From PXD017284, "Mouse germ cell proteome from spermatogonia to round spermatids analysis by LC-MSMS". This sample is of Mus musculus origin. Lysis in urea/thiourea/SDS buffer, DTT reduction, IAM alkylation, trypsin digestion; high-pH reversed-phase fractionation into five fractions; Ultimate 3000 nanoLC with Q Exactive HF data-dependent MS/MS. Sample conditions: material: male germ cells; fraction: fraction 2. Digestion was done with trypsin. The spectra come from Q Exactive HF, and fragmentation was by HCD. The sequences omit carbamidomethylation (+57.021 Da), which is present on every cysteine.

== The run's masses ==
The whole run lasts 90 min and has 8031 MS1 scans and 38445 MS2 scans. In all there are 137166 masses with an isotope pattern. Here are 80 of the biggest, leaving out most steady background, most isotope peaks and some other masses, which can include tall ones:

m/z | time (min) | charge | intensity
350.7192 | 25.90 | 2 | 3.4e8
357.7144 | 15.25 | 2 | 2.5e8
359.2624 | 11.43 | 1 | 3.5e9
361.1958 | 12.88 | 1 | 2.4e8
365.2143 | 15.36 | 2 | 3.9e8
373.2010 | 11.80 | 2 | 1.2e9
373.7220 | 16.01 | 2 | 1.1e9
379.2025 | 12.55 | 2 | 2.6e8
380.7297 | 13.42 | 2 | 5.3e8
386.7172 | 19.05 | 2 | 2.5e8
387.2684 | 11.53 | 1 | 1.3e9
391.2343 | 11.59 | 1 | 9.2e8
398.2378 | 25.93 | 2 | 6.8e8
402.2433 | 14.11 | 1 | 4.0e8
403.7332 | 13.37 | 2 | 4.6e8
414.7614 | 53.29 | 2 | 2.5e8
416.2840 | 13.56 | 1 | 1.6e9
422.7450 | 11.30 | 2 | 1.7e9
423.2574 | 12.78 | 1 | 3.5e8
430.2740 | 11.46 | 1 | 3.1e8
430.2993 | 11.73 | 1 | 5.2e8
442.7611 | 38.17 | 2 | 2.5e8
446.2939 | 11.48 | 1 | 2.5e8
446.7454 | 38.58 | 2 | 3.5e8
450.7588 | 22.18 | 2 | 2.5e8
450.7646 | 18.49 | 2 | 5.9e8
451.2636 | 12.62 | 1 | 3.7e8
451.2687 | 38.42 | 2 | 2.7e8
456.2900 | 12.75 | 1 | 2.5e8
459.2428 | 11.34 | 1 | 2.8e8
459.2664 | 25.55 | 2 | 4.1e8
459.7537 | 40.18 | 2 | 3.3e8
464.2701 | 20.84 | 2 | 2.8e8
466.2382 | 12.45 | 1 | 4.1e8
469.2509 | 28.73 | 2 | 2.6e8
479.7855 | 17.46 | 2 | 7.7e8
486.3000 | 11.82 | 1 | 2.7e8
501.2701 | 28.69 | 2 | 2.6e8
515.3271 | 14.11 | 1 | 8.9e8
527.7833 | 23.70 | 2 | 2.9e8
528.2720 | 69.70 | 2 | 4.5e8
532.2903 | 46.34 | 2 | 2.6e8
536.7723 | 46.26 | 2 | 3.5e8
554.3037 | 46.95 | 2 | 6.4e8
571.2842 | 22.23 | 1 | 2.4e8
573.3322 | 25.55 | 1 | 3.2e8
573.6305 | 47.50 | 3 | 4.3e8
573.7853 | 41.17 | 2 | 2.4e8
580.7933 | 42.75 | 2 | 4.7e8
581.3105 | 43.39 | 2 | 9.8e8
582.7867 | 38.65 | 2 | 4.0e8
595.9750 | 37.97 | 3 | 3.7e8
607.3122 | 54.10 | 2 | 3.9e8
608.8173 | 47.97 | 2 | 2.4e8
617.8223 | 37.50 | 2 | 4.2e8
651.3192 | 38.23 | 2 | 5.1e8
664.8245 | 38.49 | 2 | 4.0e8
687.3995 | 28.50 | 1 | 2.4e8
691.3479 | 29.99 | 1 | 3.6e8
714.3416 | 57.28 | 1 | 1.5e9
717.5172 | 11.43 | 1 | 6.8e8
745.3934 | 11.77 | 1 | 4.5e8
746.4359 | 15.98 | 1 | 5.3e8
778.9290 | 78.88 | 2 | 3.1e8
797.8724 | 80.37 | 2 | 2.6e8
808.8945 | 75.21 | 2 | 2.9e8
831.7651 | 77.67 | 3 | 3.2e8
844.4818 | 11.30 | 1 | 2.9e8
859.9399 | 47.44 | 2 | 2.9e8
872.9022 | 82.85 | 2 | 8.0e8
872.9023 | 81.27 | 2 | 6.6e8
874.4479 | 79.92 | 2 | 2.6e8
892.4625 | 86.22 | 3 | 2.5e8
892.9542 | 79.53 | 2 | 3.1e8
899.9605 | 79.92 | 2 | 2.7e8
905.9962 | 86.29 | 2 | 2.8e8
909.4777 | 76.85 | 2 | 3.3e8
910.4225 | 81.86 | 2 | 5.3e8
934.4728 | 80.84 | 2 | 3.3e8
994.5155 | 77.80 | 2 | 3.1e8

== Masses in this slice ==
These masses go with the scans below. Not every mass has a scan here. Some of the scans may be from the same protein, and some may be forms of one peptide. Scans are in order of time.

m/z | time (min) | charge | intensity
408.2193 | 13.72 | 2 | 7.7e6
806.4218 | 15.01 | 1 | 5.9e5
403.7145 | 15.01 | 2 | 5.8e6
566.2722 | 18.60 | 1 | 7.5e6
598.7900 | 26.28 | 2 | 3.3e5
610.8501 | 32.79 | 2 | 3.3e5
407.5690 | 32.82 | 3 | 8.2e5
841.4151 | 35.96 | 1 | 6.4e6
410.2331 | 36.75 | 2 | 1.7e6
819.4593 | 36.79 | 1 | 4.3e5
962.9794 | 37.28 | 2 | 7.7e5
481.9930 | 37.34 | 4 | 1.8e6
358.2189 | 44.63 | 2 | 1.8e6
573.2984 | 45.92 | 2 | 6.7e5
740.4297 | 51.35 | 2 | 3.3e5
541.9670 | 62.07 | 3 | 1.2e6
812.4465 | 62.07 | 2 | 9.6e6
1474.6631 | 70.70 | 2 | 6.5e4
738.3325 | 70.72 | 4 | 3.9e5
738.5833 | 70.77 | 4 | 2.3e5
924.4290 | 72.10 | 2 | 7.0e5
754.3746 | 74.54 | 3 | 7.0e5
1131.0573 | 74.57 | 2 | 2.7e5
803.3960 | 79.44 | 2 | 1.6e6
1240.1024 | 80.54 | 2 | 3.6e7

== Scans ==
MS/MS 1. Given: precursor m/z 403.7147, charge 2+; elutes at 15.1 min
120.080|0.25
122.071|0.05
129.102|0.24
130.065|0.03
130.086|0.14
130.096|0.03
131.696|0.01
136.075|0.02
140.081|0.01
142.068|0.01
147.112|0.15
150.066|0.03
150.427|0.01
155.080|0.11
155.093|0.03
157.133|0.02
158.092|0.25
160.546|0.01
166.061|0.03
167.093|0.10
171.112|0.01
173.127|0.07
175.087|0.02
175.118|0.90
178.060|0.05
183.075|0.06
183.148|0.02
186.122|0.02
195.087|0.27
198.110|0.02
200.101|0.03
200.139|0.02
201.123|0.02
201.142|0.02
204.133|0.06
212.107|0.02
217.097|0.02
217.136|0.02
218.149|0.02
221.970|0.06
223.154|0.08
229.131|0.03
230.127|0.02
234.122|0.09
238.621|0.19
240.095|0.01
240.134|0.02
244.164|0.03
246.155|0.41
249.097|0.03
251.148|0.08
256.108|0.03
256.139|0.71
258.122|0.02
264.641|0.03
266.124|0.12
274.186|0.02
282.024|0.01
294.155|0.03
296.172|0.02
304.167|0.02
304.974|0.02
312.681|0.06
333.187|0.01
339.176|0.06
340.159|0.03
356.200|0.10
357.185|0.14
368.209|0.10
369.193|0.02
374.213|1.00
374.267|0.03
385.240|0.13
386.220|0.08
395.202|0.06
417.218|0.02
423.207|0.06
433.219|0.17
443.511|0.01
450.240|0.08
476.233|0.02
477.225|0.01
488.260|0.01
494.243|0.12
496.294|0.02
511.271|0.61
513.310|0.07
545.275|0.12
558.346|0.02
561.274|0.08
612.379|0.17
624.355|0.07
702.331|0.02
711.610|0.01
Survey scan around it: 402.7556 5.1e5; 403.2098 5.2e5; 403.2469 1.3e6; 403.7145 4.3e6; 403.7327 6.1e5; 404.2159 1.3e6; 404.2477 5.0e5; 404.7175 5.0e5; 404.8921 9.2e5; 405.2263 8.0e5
ID: (pyro)-QALHQAR
Confidence: 99%
From: NEDD8 ultimate buster 1 (Nub1, P54729)
Explained peaks: y1 175.118 | y2 246.155 | y3 374.213 | y4 511.271 | y4²⁺ 256.139 | y5 624.355 | y5²⁺ 312.681 | b2 183.075 | b4 433.219 | b5 561.274 | y1-NH3 158.092 | y2-NH3 229.131 | y3-H2O 356.200 | y3-NH3 357.185 | y4-NH3 494.243 | y5-NH3²⁺ 304.167 | a2 155.080 | p-NH3²⁺ 395.202 | int QA 200.101 | int LH-CO 223.154 | int LH 251.148 | int HQ 266.124 | int ALHQ 450.240

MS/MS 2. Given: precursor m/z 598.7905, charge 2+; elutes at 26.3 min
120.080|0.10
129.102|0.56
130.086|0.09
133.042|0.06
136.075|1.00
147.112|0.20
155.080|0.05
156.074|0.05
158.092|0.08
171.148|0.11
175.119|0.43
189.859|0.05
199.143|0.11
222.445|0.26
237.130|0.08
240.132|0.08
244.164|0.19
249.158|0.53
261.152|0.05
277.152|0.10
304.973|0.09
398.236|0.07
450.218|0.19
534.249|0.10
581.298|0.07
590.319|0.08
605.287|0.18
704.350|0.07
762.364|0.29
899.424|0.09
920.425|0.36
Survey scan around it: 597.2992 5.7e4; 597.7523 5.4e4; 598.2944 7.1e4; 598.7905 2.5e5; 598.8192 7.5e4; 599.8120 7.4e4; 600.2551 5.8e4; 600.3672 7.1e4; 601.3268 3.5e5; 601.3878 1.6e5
ID: YLSEVASGENK
Confidence: 99%
From: 14-3-3 protein beta/alpha (Ywhab, Q9CQV8)
Explained peaks: y1 147.112 | y2 261.152 | y5 534.249 | y6 605.287 | y7 704.350 | y9 920.425 | b2 277.152 | y1-H2O 129.102 | y1-NH3 130.086 | a2 249.158 | Imm-Y 136.075

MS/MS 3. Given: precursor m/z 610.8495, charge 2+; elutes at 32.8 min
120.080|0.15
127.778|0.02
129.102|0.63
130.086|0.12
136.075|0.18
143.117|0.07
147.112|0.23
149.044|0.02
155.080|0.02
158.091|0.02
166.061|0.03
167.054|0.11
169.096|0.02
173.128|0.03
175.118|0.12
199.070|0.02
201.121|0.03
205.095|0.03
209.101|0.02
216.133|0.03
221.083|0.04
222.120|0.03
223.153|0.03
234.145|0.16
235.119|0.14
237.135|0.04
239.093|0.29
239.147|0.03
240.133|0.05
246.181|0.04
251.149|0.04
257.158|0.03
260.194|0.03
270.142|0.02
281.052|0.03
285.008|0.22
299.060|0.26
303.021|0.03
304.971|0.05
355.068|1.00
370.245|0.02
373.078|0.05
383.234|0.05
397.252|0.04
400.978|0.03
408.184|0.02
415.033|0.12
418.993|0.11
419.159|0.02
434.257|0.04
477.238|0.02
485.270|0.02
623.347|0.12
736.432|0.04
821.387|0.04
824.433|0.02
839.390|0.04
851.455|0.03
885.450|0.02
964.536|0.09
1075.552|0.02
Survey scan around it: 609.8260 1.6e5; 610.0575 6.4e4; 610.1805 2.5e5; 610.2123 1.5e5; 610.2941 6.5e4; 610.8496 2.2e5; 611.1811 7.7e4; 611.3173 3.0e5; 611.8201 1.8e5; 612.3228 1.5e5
ID: KQLDLPEHLK
Confidence: 99%
From: Riboflavin kinase (Rfk, Q8CFV9)
Explained peaks: y1 147.112 | y2 260.194 | y3 397.252 | y5 623.347 | y6 736.432 | y7 851.455 | y8 964.536 | b2 257.158 | b3 370.245 | b4 485.270 | b7 824.433 | y1-H2O 129.102 | y1-NH3 130.086 | y9-NH3 1075.552 | b2-H2O 239.147 | b2-NH3 240.133

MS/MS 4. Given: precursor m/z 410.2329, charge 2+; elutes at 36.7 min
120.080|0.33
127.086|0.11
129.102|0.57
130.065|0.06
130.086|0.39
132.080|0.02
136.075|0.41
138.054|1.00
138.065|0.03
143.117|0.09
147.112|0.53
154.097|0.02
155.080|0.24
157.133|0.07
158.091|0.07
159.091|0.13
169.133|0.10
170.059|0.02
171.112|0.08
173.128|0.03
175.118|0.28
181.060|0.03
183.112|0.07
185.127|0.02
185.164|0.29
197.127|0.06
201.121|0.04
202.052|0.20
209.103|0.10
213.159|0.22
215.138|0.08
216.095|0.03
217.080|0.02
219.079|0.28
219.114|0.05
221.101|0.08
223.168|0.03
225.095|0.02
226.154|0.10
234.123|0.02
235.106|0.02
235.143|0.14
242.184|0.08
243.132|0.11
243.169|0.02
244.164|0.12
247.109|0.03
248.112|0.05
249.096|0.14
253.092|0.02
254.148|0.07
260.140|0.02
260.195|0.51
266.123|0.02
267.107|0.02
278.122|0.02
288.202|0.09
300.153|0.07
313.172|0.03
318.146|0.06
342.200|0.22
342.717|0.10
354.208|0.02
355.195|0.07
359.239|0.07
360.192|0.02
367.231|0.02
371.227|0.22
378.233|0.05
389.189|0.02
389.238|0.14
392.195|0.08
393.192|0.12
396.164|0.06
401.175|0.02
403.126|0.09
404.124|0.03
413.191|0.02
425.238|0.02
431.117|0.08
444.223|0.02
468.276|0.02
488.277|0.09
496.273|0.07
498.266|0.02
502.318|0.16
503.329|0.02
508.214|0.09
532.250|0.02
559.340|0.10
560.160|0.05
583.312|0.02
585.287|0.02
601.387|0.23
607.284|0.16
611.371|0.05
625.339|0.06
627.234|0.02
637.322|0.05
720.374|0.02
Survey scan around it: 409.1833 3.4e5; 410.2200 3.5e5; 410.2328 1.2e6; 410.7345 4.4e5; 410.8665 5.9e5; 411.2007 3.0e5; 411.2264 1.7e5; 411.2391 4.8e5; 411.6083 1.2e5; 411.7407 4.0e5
ID: AM(ox)VLELK
Confidence: 98%
From: NEDD8 ultimate buster 1 (Nub1, P54729)
Explained peaks: y1 147.112 | y2 260.195 | y3 389.238 | y4 502.318 | y5 601.387 | b2 219.079 | b3 318.146 | y1-H2O 129.102 | y1-NH3 130.086 | y2-H2O 242.184 | y2-NH3 243.169 | y3-H2O 371.227 | b2-CH4SO 155.080 | b3-CH4SO 254.148 | b4-CH4SO 367.231 | b5-CH4SO 496.273 | p-CH4SO²⁺ 378.233 | int VLE 342.200 | int M(ox)VL 360.192

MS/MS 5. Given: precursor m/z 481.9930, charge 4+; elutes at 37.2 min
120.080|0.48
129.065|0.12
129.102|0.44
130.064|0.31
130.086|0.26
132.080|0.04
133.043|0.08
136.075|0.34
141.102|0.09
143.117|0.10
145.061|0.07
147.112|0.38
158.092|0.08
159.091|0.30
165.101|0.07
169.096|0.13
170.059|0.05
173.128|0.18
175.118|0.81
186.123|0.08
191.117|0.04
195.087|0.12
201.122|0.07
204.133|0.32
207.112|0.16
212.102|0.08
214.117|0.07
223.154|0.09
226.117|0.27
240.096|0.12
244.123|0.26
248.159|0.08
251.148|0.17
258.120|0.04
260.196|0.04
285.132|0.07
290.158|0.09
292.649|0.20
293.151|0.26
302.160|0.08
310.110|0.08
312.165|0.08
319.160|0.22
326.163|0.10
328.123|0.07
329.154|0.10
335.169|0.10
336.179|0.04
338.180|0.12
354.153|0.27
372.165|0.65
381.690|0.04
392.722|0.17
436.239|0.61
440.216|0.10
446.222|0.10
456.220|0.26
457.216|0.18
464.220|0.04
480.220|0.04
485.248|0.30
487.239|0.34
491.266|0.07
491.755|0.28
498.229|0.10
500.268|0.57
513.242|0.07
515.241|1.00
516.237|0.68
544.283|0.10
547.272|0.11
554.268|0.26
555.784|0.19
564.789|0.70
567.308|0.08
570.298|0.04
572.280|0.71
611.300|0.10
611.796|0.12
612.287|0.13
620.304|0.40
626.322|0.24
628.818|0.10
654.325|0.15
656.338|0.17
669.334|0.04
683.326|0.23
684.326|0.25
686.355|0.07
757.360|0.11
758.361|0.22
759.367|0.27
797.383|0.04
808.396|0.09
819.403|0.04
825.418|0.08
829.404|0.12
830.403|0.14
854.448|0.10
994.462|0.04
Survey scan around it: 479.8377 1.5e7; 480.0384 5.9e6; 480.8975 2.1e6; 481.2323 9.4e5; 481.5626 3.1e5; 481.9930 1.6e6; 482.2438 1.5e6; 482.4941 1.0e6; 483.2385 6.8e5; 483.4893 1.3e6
ID: SFHLSPQEQSIRPQDR
Confidence: 99%
From: Kinetochore-associated protein DSN1 homolog (Dsn1, Q9CYC5)
Explained peaks: y1 175.118 | y5²⁺ 336.179 | y6²⁺ 392.722 | y7²⁺ 436.239 | y8²⁺ 500.268 | y9²⁺ 564.789 | y10²⁺ 628.818 | b3 372.165 | b4 485.248 | b5 572.280 | b6 669.334 | b6²⁺ 335.169 | b7 797.383 | y1-NH3 158.092 | y4-NH3 498.229 | y5-NH3 654.325 | y7-NH3 854.448 | y8-H2O²⁺ 491.266 | y8-NH3²⁺ 491.755 | y9-H2O²⁺ 555.784 | y10-NH3²⁺ 620.304 | b3-H2O 354.153 | b5-H2O 554.268 | b6-H2O²⁺ 326.163 | a2 207.112 | a5 544.283 | int HLS 338.180 | Imm-F 120.080
Probably mixed in: RDGWPAMGIHGDK/3 at m/z 480.56, with y1 147.112 | y3 319.160 | b3 329.154 | y4 456.220 | b5 612.287 | y6 626.322 | b6 683.326 | y7 757.360

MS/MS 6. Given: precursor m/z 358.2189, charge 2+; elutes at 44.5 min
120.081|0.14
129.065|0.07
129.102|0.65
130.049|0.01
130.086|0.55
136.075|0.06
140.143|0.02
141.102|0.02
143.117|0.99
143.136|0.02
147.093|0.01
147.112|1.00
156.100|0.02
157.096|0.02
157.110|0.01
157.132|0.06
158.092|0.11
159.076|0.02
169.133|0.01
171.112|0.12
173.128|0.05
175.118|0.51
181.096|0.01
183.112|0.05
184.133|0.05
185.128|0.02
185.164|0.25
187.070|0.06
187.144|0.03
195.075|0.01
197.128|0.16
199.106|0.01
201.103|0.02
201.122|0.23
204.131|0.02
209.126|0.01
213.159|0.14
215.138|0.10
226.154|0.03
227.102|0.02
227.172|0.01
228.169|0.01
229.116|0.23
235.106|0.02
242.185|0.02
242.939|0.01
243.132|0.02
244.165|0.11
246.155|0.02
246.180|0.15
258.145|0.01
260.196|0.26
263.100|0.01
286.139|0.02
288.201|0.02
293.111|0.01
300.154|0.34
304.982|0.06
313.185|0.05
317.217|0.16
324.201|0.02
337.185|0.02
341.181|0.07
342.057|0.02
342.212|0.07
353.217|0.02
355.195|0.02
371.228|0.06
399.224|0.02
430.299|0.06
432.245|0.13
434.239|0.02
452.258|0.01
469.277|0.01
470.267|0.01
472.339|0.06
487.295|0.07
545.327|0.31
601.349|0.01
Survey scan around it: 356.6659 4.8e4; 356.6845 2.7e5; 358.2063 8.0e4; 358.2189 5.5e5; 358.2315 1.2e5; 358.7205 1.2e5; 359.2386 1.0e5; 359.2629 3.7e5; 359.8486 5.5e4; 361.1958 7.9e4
ID: GILDAVK
Confidence: 70%
Explained peaks: y1 147.112 | y2 246.180 | y3 317.217 | y4 432.245 | y5 545.327 | b2 171.112 | b4 399.224 | y1-H2O 129.102 | y1-NH3 130.086 | y2-H2O 228.169 | a2 143.117 | a4 371.228 | int DA-CO 159.076 | int DA 187.070 | int LD-CO 201.122 | int LD 229.116 | int DAV 286.139 | int LDA 300.154

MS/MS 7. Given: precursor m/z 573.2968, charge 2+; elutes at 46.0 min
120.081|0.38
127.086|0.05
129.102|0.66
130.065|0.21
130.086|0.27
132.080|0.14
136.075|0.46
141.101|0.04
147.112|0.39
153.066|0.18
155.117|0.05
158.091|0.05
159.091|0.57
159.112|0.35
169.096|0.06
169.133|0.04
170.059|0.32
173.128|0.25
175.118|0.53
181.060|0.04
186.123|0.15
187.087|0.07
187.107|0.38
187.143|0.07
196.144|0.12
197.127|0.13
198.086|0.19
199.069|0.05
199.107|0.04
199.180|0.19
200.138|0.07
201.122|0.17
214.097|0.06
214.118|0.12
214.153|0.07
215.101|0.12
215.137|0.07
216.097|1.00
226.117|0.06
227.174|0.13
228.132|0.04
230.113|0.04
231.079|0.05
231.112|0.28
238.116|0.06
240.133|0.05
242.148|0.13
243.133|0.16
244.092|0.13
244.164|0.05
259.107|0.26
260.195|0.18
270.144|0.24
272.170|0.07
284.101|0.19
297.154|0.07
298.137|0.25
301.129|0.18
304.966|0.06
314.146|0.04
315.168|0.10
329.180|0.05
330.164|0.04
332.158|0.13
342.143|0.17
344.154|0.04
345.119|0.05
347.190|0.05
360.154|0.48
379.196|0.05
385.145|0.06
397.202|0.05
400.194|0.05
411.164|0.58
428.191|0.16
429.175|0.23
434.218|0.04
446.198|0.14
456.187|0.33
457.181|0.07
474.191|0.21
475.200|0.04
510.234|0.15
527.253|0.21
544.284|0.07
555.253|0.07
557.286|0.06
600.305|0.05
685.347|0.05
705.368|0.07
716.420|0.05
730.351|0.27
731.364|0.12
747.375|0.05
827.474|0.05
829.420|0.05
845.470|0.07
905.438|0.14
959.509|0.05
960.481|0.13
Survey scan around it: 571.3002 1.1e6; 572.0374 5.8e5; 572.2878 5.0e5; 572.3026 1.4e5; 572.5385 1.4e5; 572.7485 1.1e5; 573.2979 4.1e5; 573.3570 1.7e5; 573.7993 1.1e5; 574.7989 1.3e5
ID: WNETQNILK
Confidence: 90%
From: Kinesin-like protein KIF16B (Kif16b, B1AVY7)
Explained peaks: y1 147.112 | y2 260.195 | y4²⁺ 244.164 | y6 716.420 | y7 845.470 | y8 959.509 | b2 301.129 | y1-H2O 129.102 | y1-NH3 130.086 | b2-NH3 284.101 | Imm-W 159.091

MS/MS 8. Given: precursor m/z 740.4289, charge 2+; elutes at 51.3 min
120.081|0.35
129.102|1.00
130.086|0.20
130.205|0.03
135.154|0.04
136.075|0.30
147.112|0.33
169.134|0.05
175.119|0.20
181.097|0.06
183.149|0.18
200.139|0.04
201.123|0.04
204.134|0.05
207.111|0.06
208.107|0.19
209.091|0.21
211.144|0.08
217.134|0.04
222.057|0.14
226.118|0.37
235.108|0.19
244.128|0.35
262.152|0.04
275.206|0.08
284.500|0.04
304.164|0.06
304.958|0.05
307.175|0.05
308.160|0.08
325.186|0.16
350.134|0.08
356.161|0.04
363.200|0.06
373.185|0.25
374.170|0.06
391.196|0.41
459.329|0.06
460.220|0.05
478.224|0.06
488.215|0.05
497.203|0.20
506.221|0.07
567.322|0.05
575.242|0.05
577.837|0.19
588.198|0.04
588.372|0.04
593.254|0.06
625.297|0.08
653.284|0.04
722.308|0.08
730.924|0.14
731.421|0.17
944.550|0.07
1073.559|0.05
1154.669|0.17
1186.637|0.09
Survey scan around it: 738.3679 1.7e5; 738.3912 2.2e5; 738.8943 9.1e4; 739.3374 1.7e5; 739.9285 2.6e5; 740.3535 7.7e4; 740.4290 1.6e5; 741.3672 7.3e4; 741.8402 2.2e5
ID: QPVPLEQVEALKK via the M+1 peak
Confidence: 99%
From: Uveal autoantigen with coiled-coil domains and ankyrin repeats (Uaca, Q8CGB3)
Explained peaks: y1 147.112 | y2 275.206 | y4 459.329 | y5 588.372 | y8 944.550 | y10 1154.669 | y10²⁺ 577.837 | b2 226.118 | b3 325.186 | y1-H2O 129.102 | y1-NH3 130.086 | b2-H2O 208.107 | b2-NH3 209.091 | b3-H2O 307.175 | b3-NH3 308.160 | b10-H2O 1073.559 | b11-H2O 1186.637 | p-H2O²⁺ 730.924 | p-NH3²⁺ 731.421

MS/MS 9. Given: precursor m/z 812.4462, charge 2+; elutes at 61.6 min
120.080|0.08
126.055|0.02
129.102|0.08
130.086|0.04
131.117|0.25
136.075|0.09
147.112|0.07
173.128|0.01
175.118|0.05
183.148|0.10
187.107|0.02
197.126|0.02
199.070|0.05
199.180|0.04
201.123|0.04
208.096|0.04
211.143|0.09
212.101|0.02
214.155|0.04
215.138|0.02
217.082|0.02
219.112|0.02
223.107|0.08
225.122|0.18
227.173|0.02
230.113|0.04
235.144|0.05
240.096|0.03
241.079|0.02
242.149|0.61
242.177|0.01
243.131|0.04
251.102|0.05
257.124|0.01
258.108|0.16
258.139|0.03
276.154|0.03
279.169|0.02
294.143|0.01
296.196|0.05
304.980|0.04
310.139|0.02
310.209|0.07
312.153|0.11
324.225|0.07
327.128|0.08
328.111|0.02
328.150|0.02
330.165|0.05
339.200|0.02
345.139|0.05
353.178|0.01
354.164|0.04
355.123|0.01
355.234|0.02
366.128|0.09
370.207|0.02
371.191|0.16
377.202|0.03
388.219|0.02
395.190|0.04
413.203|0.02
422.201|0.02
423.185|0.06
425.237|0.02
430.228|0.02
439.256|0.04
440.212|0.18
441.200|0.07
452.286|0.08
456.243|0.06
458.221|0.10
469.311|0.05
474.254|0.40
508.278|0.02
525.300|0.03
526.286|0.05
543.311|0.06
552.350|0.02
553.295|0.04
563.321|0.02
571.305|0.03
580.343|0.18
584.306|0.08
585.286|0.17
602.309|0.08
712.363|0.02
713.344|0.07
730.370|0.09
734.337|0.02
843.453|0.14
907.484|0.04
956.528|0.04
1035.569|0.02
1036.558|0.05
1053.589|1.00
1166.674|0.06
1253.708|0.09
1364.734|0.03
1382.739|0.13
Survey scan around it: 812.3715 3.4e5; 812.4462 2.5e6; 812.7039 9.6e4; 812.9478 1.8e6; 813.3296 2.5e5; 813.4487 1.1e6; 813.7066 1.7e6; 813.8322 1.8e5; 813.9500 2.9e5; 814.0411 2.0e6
ID: LQESLPILQQPTEK
Confidence: 99%
From: Perilipin-3 (Plin3, Q9DBG5)
Explained peaks: y1 147.112 | y2 276.154 | y3 377.202 | y4 474.254 | y5 602.309 | y6 730.370 | y7 843.453 | y8 956.528 | y9 1053.589 | y10 1166.674 | y11 1253.708 | y12 1382.739 | b2 242.149 | b3 371.191 | b4 458.221 | b5 571.305 | y1-H2O 129.102 | y1-NH3 130.086 | y4-H2O 456.243 | y5-H2O 584.306 | y5-NH3 585.286 | y6-H2O 712.363 | y6-NH3 713.344 | y9-H2O 1035.569 | y9-NH3 1036.558 | y12-H2O 1364.734 | b2-NH3 225.122 | b3-H2O 353.178 | b3-NH3 354.164 | b4-H2O 440.212 | b4-NH3 441.200 | b5-H2O 553.295 | a2 214.155 | a4 430.228 | a5 543.311 | int SL-CO 173.128 | int LP-CO 183.148 | int ES-H2O 199.070 | int IL-CO 199.180 | int SL 201.123 | int LP 211.143 | int ES 217.082 | int IL 227.173 | int QE-CO 230.113 | int QE-H2O 240.096 | int QQ 257.124 | int QE 258.108 | int PTE-H2O 310.139 | int ESL-H2O 312.153 | int LPI 324.225 | int QES-H2O 327.128 | int PTE 328.150 | int ESL 330.165 | int QES 345.139 | int ILQ 355.234 | int LQQ 370.207 | int PILQ 452.286 | int PILQQ 580.343

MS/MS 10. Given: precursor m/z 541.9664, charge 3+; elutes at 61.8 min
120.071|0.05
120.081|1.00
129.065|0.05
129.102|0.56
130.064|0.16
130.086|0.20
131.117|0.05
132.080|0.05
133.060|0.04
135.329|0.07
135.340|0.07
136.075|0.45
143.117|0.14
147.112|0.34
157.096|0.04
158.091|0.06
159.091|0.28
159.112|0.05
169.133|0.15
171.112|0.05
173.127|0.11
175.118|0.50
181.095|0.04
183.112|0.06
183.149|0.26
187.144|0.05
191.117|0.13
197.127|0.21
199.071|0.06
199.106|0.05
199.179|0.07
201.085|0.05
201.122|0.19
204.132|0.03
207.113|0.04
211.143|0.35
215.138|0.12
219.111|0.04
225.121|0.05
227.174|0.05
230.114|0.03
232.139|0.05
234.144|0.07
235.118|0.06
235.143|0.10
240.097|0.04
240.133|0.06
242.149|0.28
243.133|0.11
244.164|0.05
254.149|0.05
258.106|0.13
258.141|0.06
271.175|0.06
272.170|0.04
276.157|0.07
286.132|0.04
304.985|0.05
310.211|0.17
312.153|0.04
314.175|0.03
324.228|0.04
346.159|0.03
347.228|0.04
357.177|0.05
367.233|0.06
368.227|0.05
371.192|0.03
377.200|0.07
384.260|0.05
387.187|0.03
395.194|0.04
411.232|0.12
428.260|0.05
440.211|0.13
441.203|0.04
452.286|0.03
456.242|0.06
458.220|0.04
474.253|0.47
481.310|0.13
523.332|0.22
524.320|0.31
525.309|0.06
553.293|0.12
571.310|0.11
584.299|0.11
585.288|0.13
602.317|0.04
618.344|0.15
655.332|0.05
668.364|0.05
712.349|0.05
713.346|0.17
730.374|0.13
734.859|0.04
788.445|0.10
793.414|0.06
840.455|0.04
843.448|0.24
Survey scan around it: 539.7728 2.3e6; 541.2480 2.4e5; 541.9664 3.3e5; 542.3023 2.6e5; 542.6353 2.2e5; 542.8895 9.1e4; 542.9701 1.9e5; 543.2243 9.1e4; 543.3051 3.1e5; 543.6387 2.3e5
Same neutral mass as scan 9, at another charge and at about the same time. The peaks in common include that scan's b5, y1, y2, y3, y4, y5, y6 and y7.
ID: LQESLPILQQPTEK
Confidence: 99%
From: Perilipin-3 (Plin3, Q9DBG5)
Explained peaks: y1 147.112 | y2 276.157 | y3 377.200 | y4 474.253 | y5 602.317 | y6 730.374 | y7 843.448 | b2 242.149 | b3 371.192 | b4 458.220 | b5 571.310 | b6 668.364 | y1-H2O 129.102 | y1-NH3 130.086 | y2-H2O 258.141 | y4-H2O 456.242 | y5-H2O 584.299 | y5-NH3 585.288 | y6-H2O 712.349 | y6-NH3 713.346 | y6-NH3²⁺ 357.177 | y11-H2O²⁺ 618.344 | b2-NH3 225.121 | b4-H2O 440.211 | b4-NH3 441.203 | b5-H2O 553.293 | int LPI 324.228 | int PILQ 452.286

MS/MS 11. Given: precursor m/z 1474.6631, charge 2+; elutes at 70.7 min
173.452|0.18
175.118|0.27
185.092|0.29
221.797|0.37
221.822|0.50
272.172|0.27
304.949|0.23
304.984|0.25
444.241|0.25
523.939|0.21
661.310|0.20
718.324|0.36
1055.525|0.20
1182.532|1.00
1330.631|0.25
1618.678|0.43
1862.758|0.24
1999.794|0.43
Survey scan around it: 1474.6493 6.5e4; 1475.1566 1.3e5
ID: TTQLTQYLHEDGYTDYGMIGCTQPR
Confidence: 90%
From: Pre-mRNA-splicing factor ATP-dependent RNA helicase PRP16 (Dhx38, Q80X98)
Explained peaks: y1 175.118 | y2 272.172 | y5 661.310 | y6 718.324 | y10 1182.532 | y14 1618.678 | y16 1862.758 | y17 1999.794 | b4 444.241 | b11 1330.631 | b2-H2O 185.092

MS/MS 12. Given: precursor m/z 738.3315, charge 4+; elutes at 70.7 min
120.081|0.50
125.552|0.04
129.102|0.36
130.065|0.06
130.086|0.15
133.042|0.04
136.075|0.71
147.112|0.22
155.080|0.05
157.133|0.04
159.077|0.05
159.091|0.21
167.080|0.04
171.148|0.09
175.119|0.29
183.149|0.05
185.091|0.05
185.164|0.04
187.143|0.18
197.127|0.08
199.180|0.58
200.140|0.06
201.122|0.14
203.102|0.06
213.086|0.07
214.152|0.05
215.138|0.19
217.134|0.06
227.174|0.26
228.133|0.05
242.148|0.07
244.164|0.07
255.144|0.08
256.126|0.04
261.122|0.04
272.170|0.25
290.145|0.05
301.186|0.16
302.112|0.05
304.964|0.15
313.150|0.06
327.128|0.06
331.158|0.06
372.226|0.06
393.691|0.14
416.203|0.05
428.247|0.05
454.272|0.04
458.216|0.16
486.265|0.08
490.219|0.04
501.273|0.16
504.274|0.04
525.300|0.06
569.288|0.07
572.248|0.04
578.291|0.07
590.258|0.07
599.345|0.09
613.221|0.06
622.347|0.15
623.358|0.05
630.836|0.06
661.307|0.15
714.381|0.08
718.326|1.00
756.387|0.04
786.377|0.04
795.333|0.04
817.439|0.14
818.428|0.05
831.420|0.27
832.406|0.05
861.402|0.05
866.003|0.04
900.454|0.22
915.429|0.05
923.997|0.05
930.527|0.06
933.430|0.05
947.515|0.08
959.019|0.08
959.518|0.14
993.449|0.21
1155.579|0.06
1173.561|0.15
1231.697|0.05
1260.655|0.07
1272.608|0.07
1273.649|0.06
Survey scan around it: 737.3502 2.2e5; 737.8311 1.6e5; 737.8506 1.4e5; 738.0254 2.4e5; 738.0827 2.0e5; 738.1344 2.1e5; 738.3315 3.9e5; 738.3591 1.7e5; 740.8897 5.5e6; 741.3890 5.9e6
ID: TTQLTQYLHEDGYTDYGMIGCTQPR via the M+2 peak
Confidence: 90%
From: Pre-mRNA-splicing factor ATP-dependent RNA helicase PRP16 (Dhx38, Q80X98)
Explained peaks: y1 175.119 | y2 272.170 | y4 501.273 | y5 661.307 | y6 718.326 | y7 831.420 | y7²⁺ 416.203 | b2 203.102 | b3 331.158 | y2-NH3 255.144 | b2-H2O 185.091 | b3-H2O 313.150 | Imm-C(cam) 133.042 | Imm-Y 136.075

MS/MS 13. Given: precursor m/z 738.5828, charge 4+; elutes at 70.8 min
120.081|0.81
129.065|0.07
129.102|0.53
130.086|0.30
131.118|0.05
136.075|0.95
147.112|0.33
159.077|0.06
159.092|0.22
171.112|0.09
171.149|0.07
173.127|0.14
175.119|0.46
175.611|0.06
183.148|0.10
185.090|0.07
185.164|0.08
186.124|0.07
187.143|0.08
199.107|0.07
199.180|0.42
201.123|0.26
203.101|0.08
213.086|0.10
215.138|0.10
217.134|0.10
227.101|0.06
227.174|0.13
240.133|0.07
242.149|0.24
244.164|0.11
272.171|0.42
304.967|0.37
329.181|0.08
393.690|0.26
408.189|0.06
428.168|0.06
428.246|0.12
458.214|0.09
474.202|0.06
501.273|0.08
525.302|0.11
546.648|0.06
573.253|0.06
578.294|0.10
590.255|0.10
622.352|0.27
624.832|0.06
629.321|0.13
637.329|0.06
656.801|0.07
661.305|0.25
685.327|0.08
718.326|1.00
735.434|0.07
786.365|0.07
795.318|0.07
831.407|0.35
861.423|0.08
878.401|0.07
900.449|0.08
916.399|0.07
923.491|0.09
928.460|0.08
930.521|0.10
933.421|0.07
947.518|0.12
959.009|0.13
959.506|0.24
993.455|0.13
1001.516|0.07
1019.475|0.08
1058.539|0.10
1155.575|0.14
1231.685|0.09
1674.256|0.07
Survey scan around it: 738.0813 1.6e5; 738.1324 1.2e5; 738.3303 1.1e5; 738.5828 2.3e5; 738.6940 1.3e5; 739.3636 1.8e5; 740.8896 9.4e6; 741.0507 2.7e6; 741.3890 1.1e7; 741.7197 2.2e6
ID: TTQLTQYLHEDGYTDYGMIGCTQPR via the M+3 peak
Confidence: 90%
From: Pre-mRNA-splicing factor ATP-dependent RNA helicase PRP16 (Dhx38, Q80X98)
Explained peaks: y1 175.119 | y2 272.171 | y4 501.273 | y5 661.305 | y6 718.326 | y7 831.407 | y9 1019.475 | b2 203.101 | b2-H2O 185.090 | b11-H2O²⁺ 656.801 | b12-H2O²⁺ 685.327 | Imm-Y 136.075

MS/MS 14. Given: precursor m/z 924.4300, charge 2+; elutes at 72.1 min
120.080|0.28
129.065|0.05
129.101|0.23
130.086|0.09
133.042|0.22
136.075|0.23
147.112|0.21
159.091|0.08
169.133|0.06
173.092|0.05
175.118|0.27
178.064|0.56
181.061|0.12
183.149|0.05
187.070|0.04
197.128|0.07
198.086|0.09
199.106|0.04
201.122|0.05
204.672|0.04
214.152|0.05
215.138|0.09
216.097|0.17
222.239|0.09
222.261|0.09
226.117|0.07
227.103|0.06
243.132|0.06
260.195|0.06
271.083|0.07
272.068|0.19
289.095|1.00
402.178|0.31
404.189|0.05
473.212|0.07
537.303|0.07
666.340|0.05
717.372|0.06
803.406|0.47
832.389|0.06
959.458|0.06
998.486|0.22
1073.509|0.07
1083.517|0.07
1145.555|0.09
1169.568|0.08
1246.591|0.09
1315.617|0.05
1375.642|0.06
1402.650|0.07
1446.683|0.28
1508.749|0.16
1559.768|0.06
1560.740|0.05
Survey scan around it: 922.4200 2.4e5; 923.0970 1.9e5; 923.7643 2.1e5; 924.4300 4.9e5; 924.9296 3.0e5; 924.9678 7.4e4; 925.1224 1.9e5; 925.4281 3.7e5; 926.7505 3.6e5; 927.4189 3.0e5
ID: CQIAETFGFQENYIK
Confidence: 99%
From: NEDD8 ultimate buster 1 (Nub1, P54729)
Explained peaks: y1 147.112 | y2 260.195 | y4 537.303 | y5 666.340 | y8 998.486 | y9 1145.555 | y10 1246.591 | y11 1375.642 | y12 1446.683 | y13 1559.768 | b2 289.095 | b3 402.178 | b4 473.212 | y1-H2O 129.101 | y1-NH3 130.086 | b2-H2O 271.083 | b2-NH3 272.068 | a1 133.042 | Imm-F 120.080 | Imm-Y 136.075

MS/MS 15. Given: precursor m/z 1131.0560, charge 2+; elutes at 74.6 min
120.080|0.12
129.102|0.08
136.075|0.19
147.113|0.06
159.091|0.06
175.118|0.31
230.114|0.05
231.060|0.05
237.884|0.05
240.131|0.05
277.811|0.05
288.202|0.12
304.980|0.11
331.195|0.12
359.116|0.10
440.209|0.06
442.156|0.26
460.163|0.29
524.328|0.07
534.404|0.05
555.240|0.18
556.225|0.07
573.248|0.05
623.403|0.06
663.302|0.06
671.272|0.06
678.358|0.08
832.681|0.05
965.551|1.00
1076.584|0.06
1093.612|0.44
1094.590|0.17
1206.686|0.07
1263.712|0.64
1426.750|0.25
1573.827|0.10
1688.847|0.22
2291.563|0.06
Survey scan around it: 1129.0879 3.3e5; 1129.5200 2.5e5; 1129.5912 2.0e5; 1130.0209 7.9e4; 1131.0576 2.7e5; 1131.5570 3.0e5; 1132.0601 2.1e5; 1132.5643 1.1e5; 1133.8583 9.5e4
ID: DDQTLDFYGIQPGSTVHVLR
Confidence: 99%
From: Ubiquitin-like protein 7 (Ubl7, Q91W67)
Explained peaks: y1 175.118 | y2 288.202 | y4 524.328 | y5 623.403 | y9 965.551 | y10 1093.612 | y11 1206.686 | y12 1263.712 | y13 1426.750 | y14 1573.827 | y15 1688.847 | b2 231.060 | b3 359.116 | b4 460.163 | b5 573.248 | y10-NH3 1076.584 | b4-H2O 442.156 | b5-H2O 555.240 | b5-NH3 556.225 | int QT 230.114 | Imm-F 120.080 | Imm-Y 136.075

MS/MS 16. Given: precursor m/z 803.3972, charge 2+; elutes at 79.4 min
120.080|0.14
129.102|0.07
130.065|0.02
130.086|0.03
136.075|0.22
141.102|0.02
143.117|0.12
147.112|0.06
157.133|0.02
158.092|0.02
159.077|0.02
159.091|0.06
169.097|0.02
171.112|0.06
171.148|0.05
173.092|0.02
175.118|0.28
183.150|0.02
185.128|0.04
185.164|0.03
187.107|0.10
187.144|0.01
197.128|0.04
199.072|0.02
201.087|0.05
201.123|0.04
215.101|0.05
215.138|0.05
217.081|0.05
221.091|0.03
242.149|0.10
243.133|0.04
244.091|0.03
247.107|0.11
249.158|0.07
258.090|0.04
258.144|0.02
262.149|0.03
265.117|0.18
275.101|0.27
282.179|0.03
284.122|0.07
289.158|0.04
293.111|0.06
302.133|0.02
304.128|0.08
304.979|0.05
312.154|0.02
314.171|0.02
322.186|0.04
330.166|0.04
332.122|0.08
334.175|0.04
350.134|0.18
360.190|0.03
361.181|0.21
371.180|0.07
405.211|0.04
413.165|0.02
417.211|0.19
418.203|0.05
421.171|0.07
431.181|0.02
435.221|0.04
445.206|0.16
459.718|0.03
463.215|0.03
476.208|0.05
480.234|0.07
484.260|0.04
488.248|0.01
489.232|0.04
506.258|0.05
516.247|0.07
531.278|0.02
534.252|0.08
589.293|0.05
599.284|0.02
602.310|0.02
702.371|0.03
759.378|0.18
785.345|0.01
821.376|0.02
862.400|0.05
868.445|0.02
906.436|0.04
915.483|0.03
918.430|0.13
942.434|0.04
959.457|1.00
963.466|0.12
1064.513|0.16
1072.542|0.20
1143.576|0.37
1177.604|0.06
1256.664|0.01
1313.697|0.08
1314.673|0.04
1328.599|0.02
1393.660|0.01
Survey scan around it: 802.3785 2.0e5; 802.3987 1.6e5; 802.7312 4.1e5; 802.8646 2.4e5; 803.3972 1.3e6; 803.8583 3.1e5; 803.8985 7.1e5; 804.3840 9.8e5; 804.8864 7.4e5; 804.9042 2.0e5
ID: EYGIALPCLLDADR
Confidence: 99%
From: NEDD8 ultimate buster 1 (Nub1, P54729)
Explained peaks: y1 175.118 | y3 361.181 | y4 476.208 | y5 589.293 | y6 702.371 | y7 862.400 | y8 959.457 | y8²⁺ 480.234 | y9 1072.542 | y10 1143.576 | y11 1256.664 | y12 1313.697 | b2 293.111 | b3 350.134 | b4 463.215 | b5 534.252 | y1-NH3 158.092 | y8-NH3 942.434 | b2-H2O 275.101 | b3-H2O 332.122 | b4-H2O 445.206 | b5-H2O 516.247 | a2 265.117 | a4 435.221 | a5 506.258 | int GI-CO 143.117 | int IA-CO 157.133 | int GI 171.112 | int IA 185.128 | int YG 221.091 | int GIA 242.149 | int PC 258.090 | int ALP 282.179 | int YGI 334.175 | int YGIA 405.211 | int LPCL 484.260 | int PCLLD 599.284 | Imm-Y 136.075

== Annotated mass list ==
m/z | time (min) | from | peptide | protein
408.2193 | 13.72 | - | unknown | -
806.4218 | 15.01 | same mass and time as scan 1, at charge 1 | (pyro)-QALHQAR | Nub1
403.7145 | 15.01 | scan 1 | (pyro)-QALHQAR | Nub1
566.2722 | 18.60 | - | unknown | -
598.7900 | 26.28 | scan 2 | YLSEVASGENK | Ywhab
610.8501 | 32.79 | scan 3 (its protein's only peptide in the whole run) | KQLDLPEHLK | Rfk (rests on one peptide)
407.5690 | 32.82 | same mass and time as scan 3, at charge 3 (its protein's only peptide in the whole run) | KQLDLPEHLK | Rfk (rests on one peptide)
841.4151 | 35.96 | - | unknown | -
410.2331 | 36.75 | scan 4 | AM(ox)VLELK | Nub1
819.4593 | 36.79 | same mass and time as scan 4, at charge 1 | AM(ox)VLELK | Nub1
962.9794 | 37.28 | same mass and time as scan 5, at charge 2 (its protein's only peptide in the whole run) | SFHLSPQEQSIRPQDR | Dsn1 (rests on one peptide)
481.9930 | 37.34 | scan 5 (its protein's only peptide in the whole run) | SFHLSPQEQSIRPQDR | Dsn1 (rests on one peptide)
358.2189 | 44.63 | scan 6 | GILDAVK (uncertain) | -
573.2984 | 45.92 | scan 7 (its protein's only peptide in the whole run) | WNETQNILK | Kif16b (rests on one peptide)
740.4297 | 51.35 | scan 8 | QPVPLEQVEALKK via the M+1 peak | Uaca
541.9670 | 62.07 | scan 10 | LQESLPILQQPTEK | Plin3
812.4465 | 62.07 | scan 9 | LQESLPILQQPTEK | Plin3
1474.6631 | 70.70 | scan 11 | TTQLTQYLHEDGYTDYGMIGCTQPR | Dhx38
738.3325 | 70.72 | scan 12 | TTQLTQYLHEDGYTDYGMIGCTQPR via the M+2 peak | Dhx38
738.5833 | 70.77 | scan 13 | TTQLTQYLHEDGYTDYGMIGCTQPR via the M+3 peak | Dhx38
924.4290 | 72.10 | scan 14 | CQIAETFGFQENYIK | Nub1
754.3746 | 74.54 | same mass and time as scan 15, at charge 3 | DDQTLDFYGIQPGSTVHVLR | Ubl7
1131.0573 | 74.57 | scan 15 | DDQTLDFYGIQPGSTVHVLR | Ubl7
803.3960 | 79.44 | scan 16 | EYGIALPCLLDADR | Nub1
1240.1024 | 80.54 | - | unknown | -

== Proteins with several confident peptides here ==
- Scans 1, 4, 14 and 16: 4 peptides of NEDD8 ultimate buster 1 (Nub1, P54729). These scans cover residues 115-129, 154-160, 251-264 and 450-456 of its 614 residues.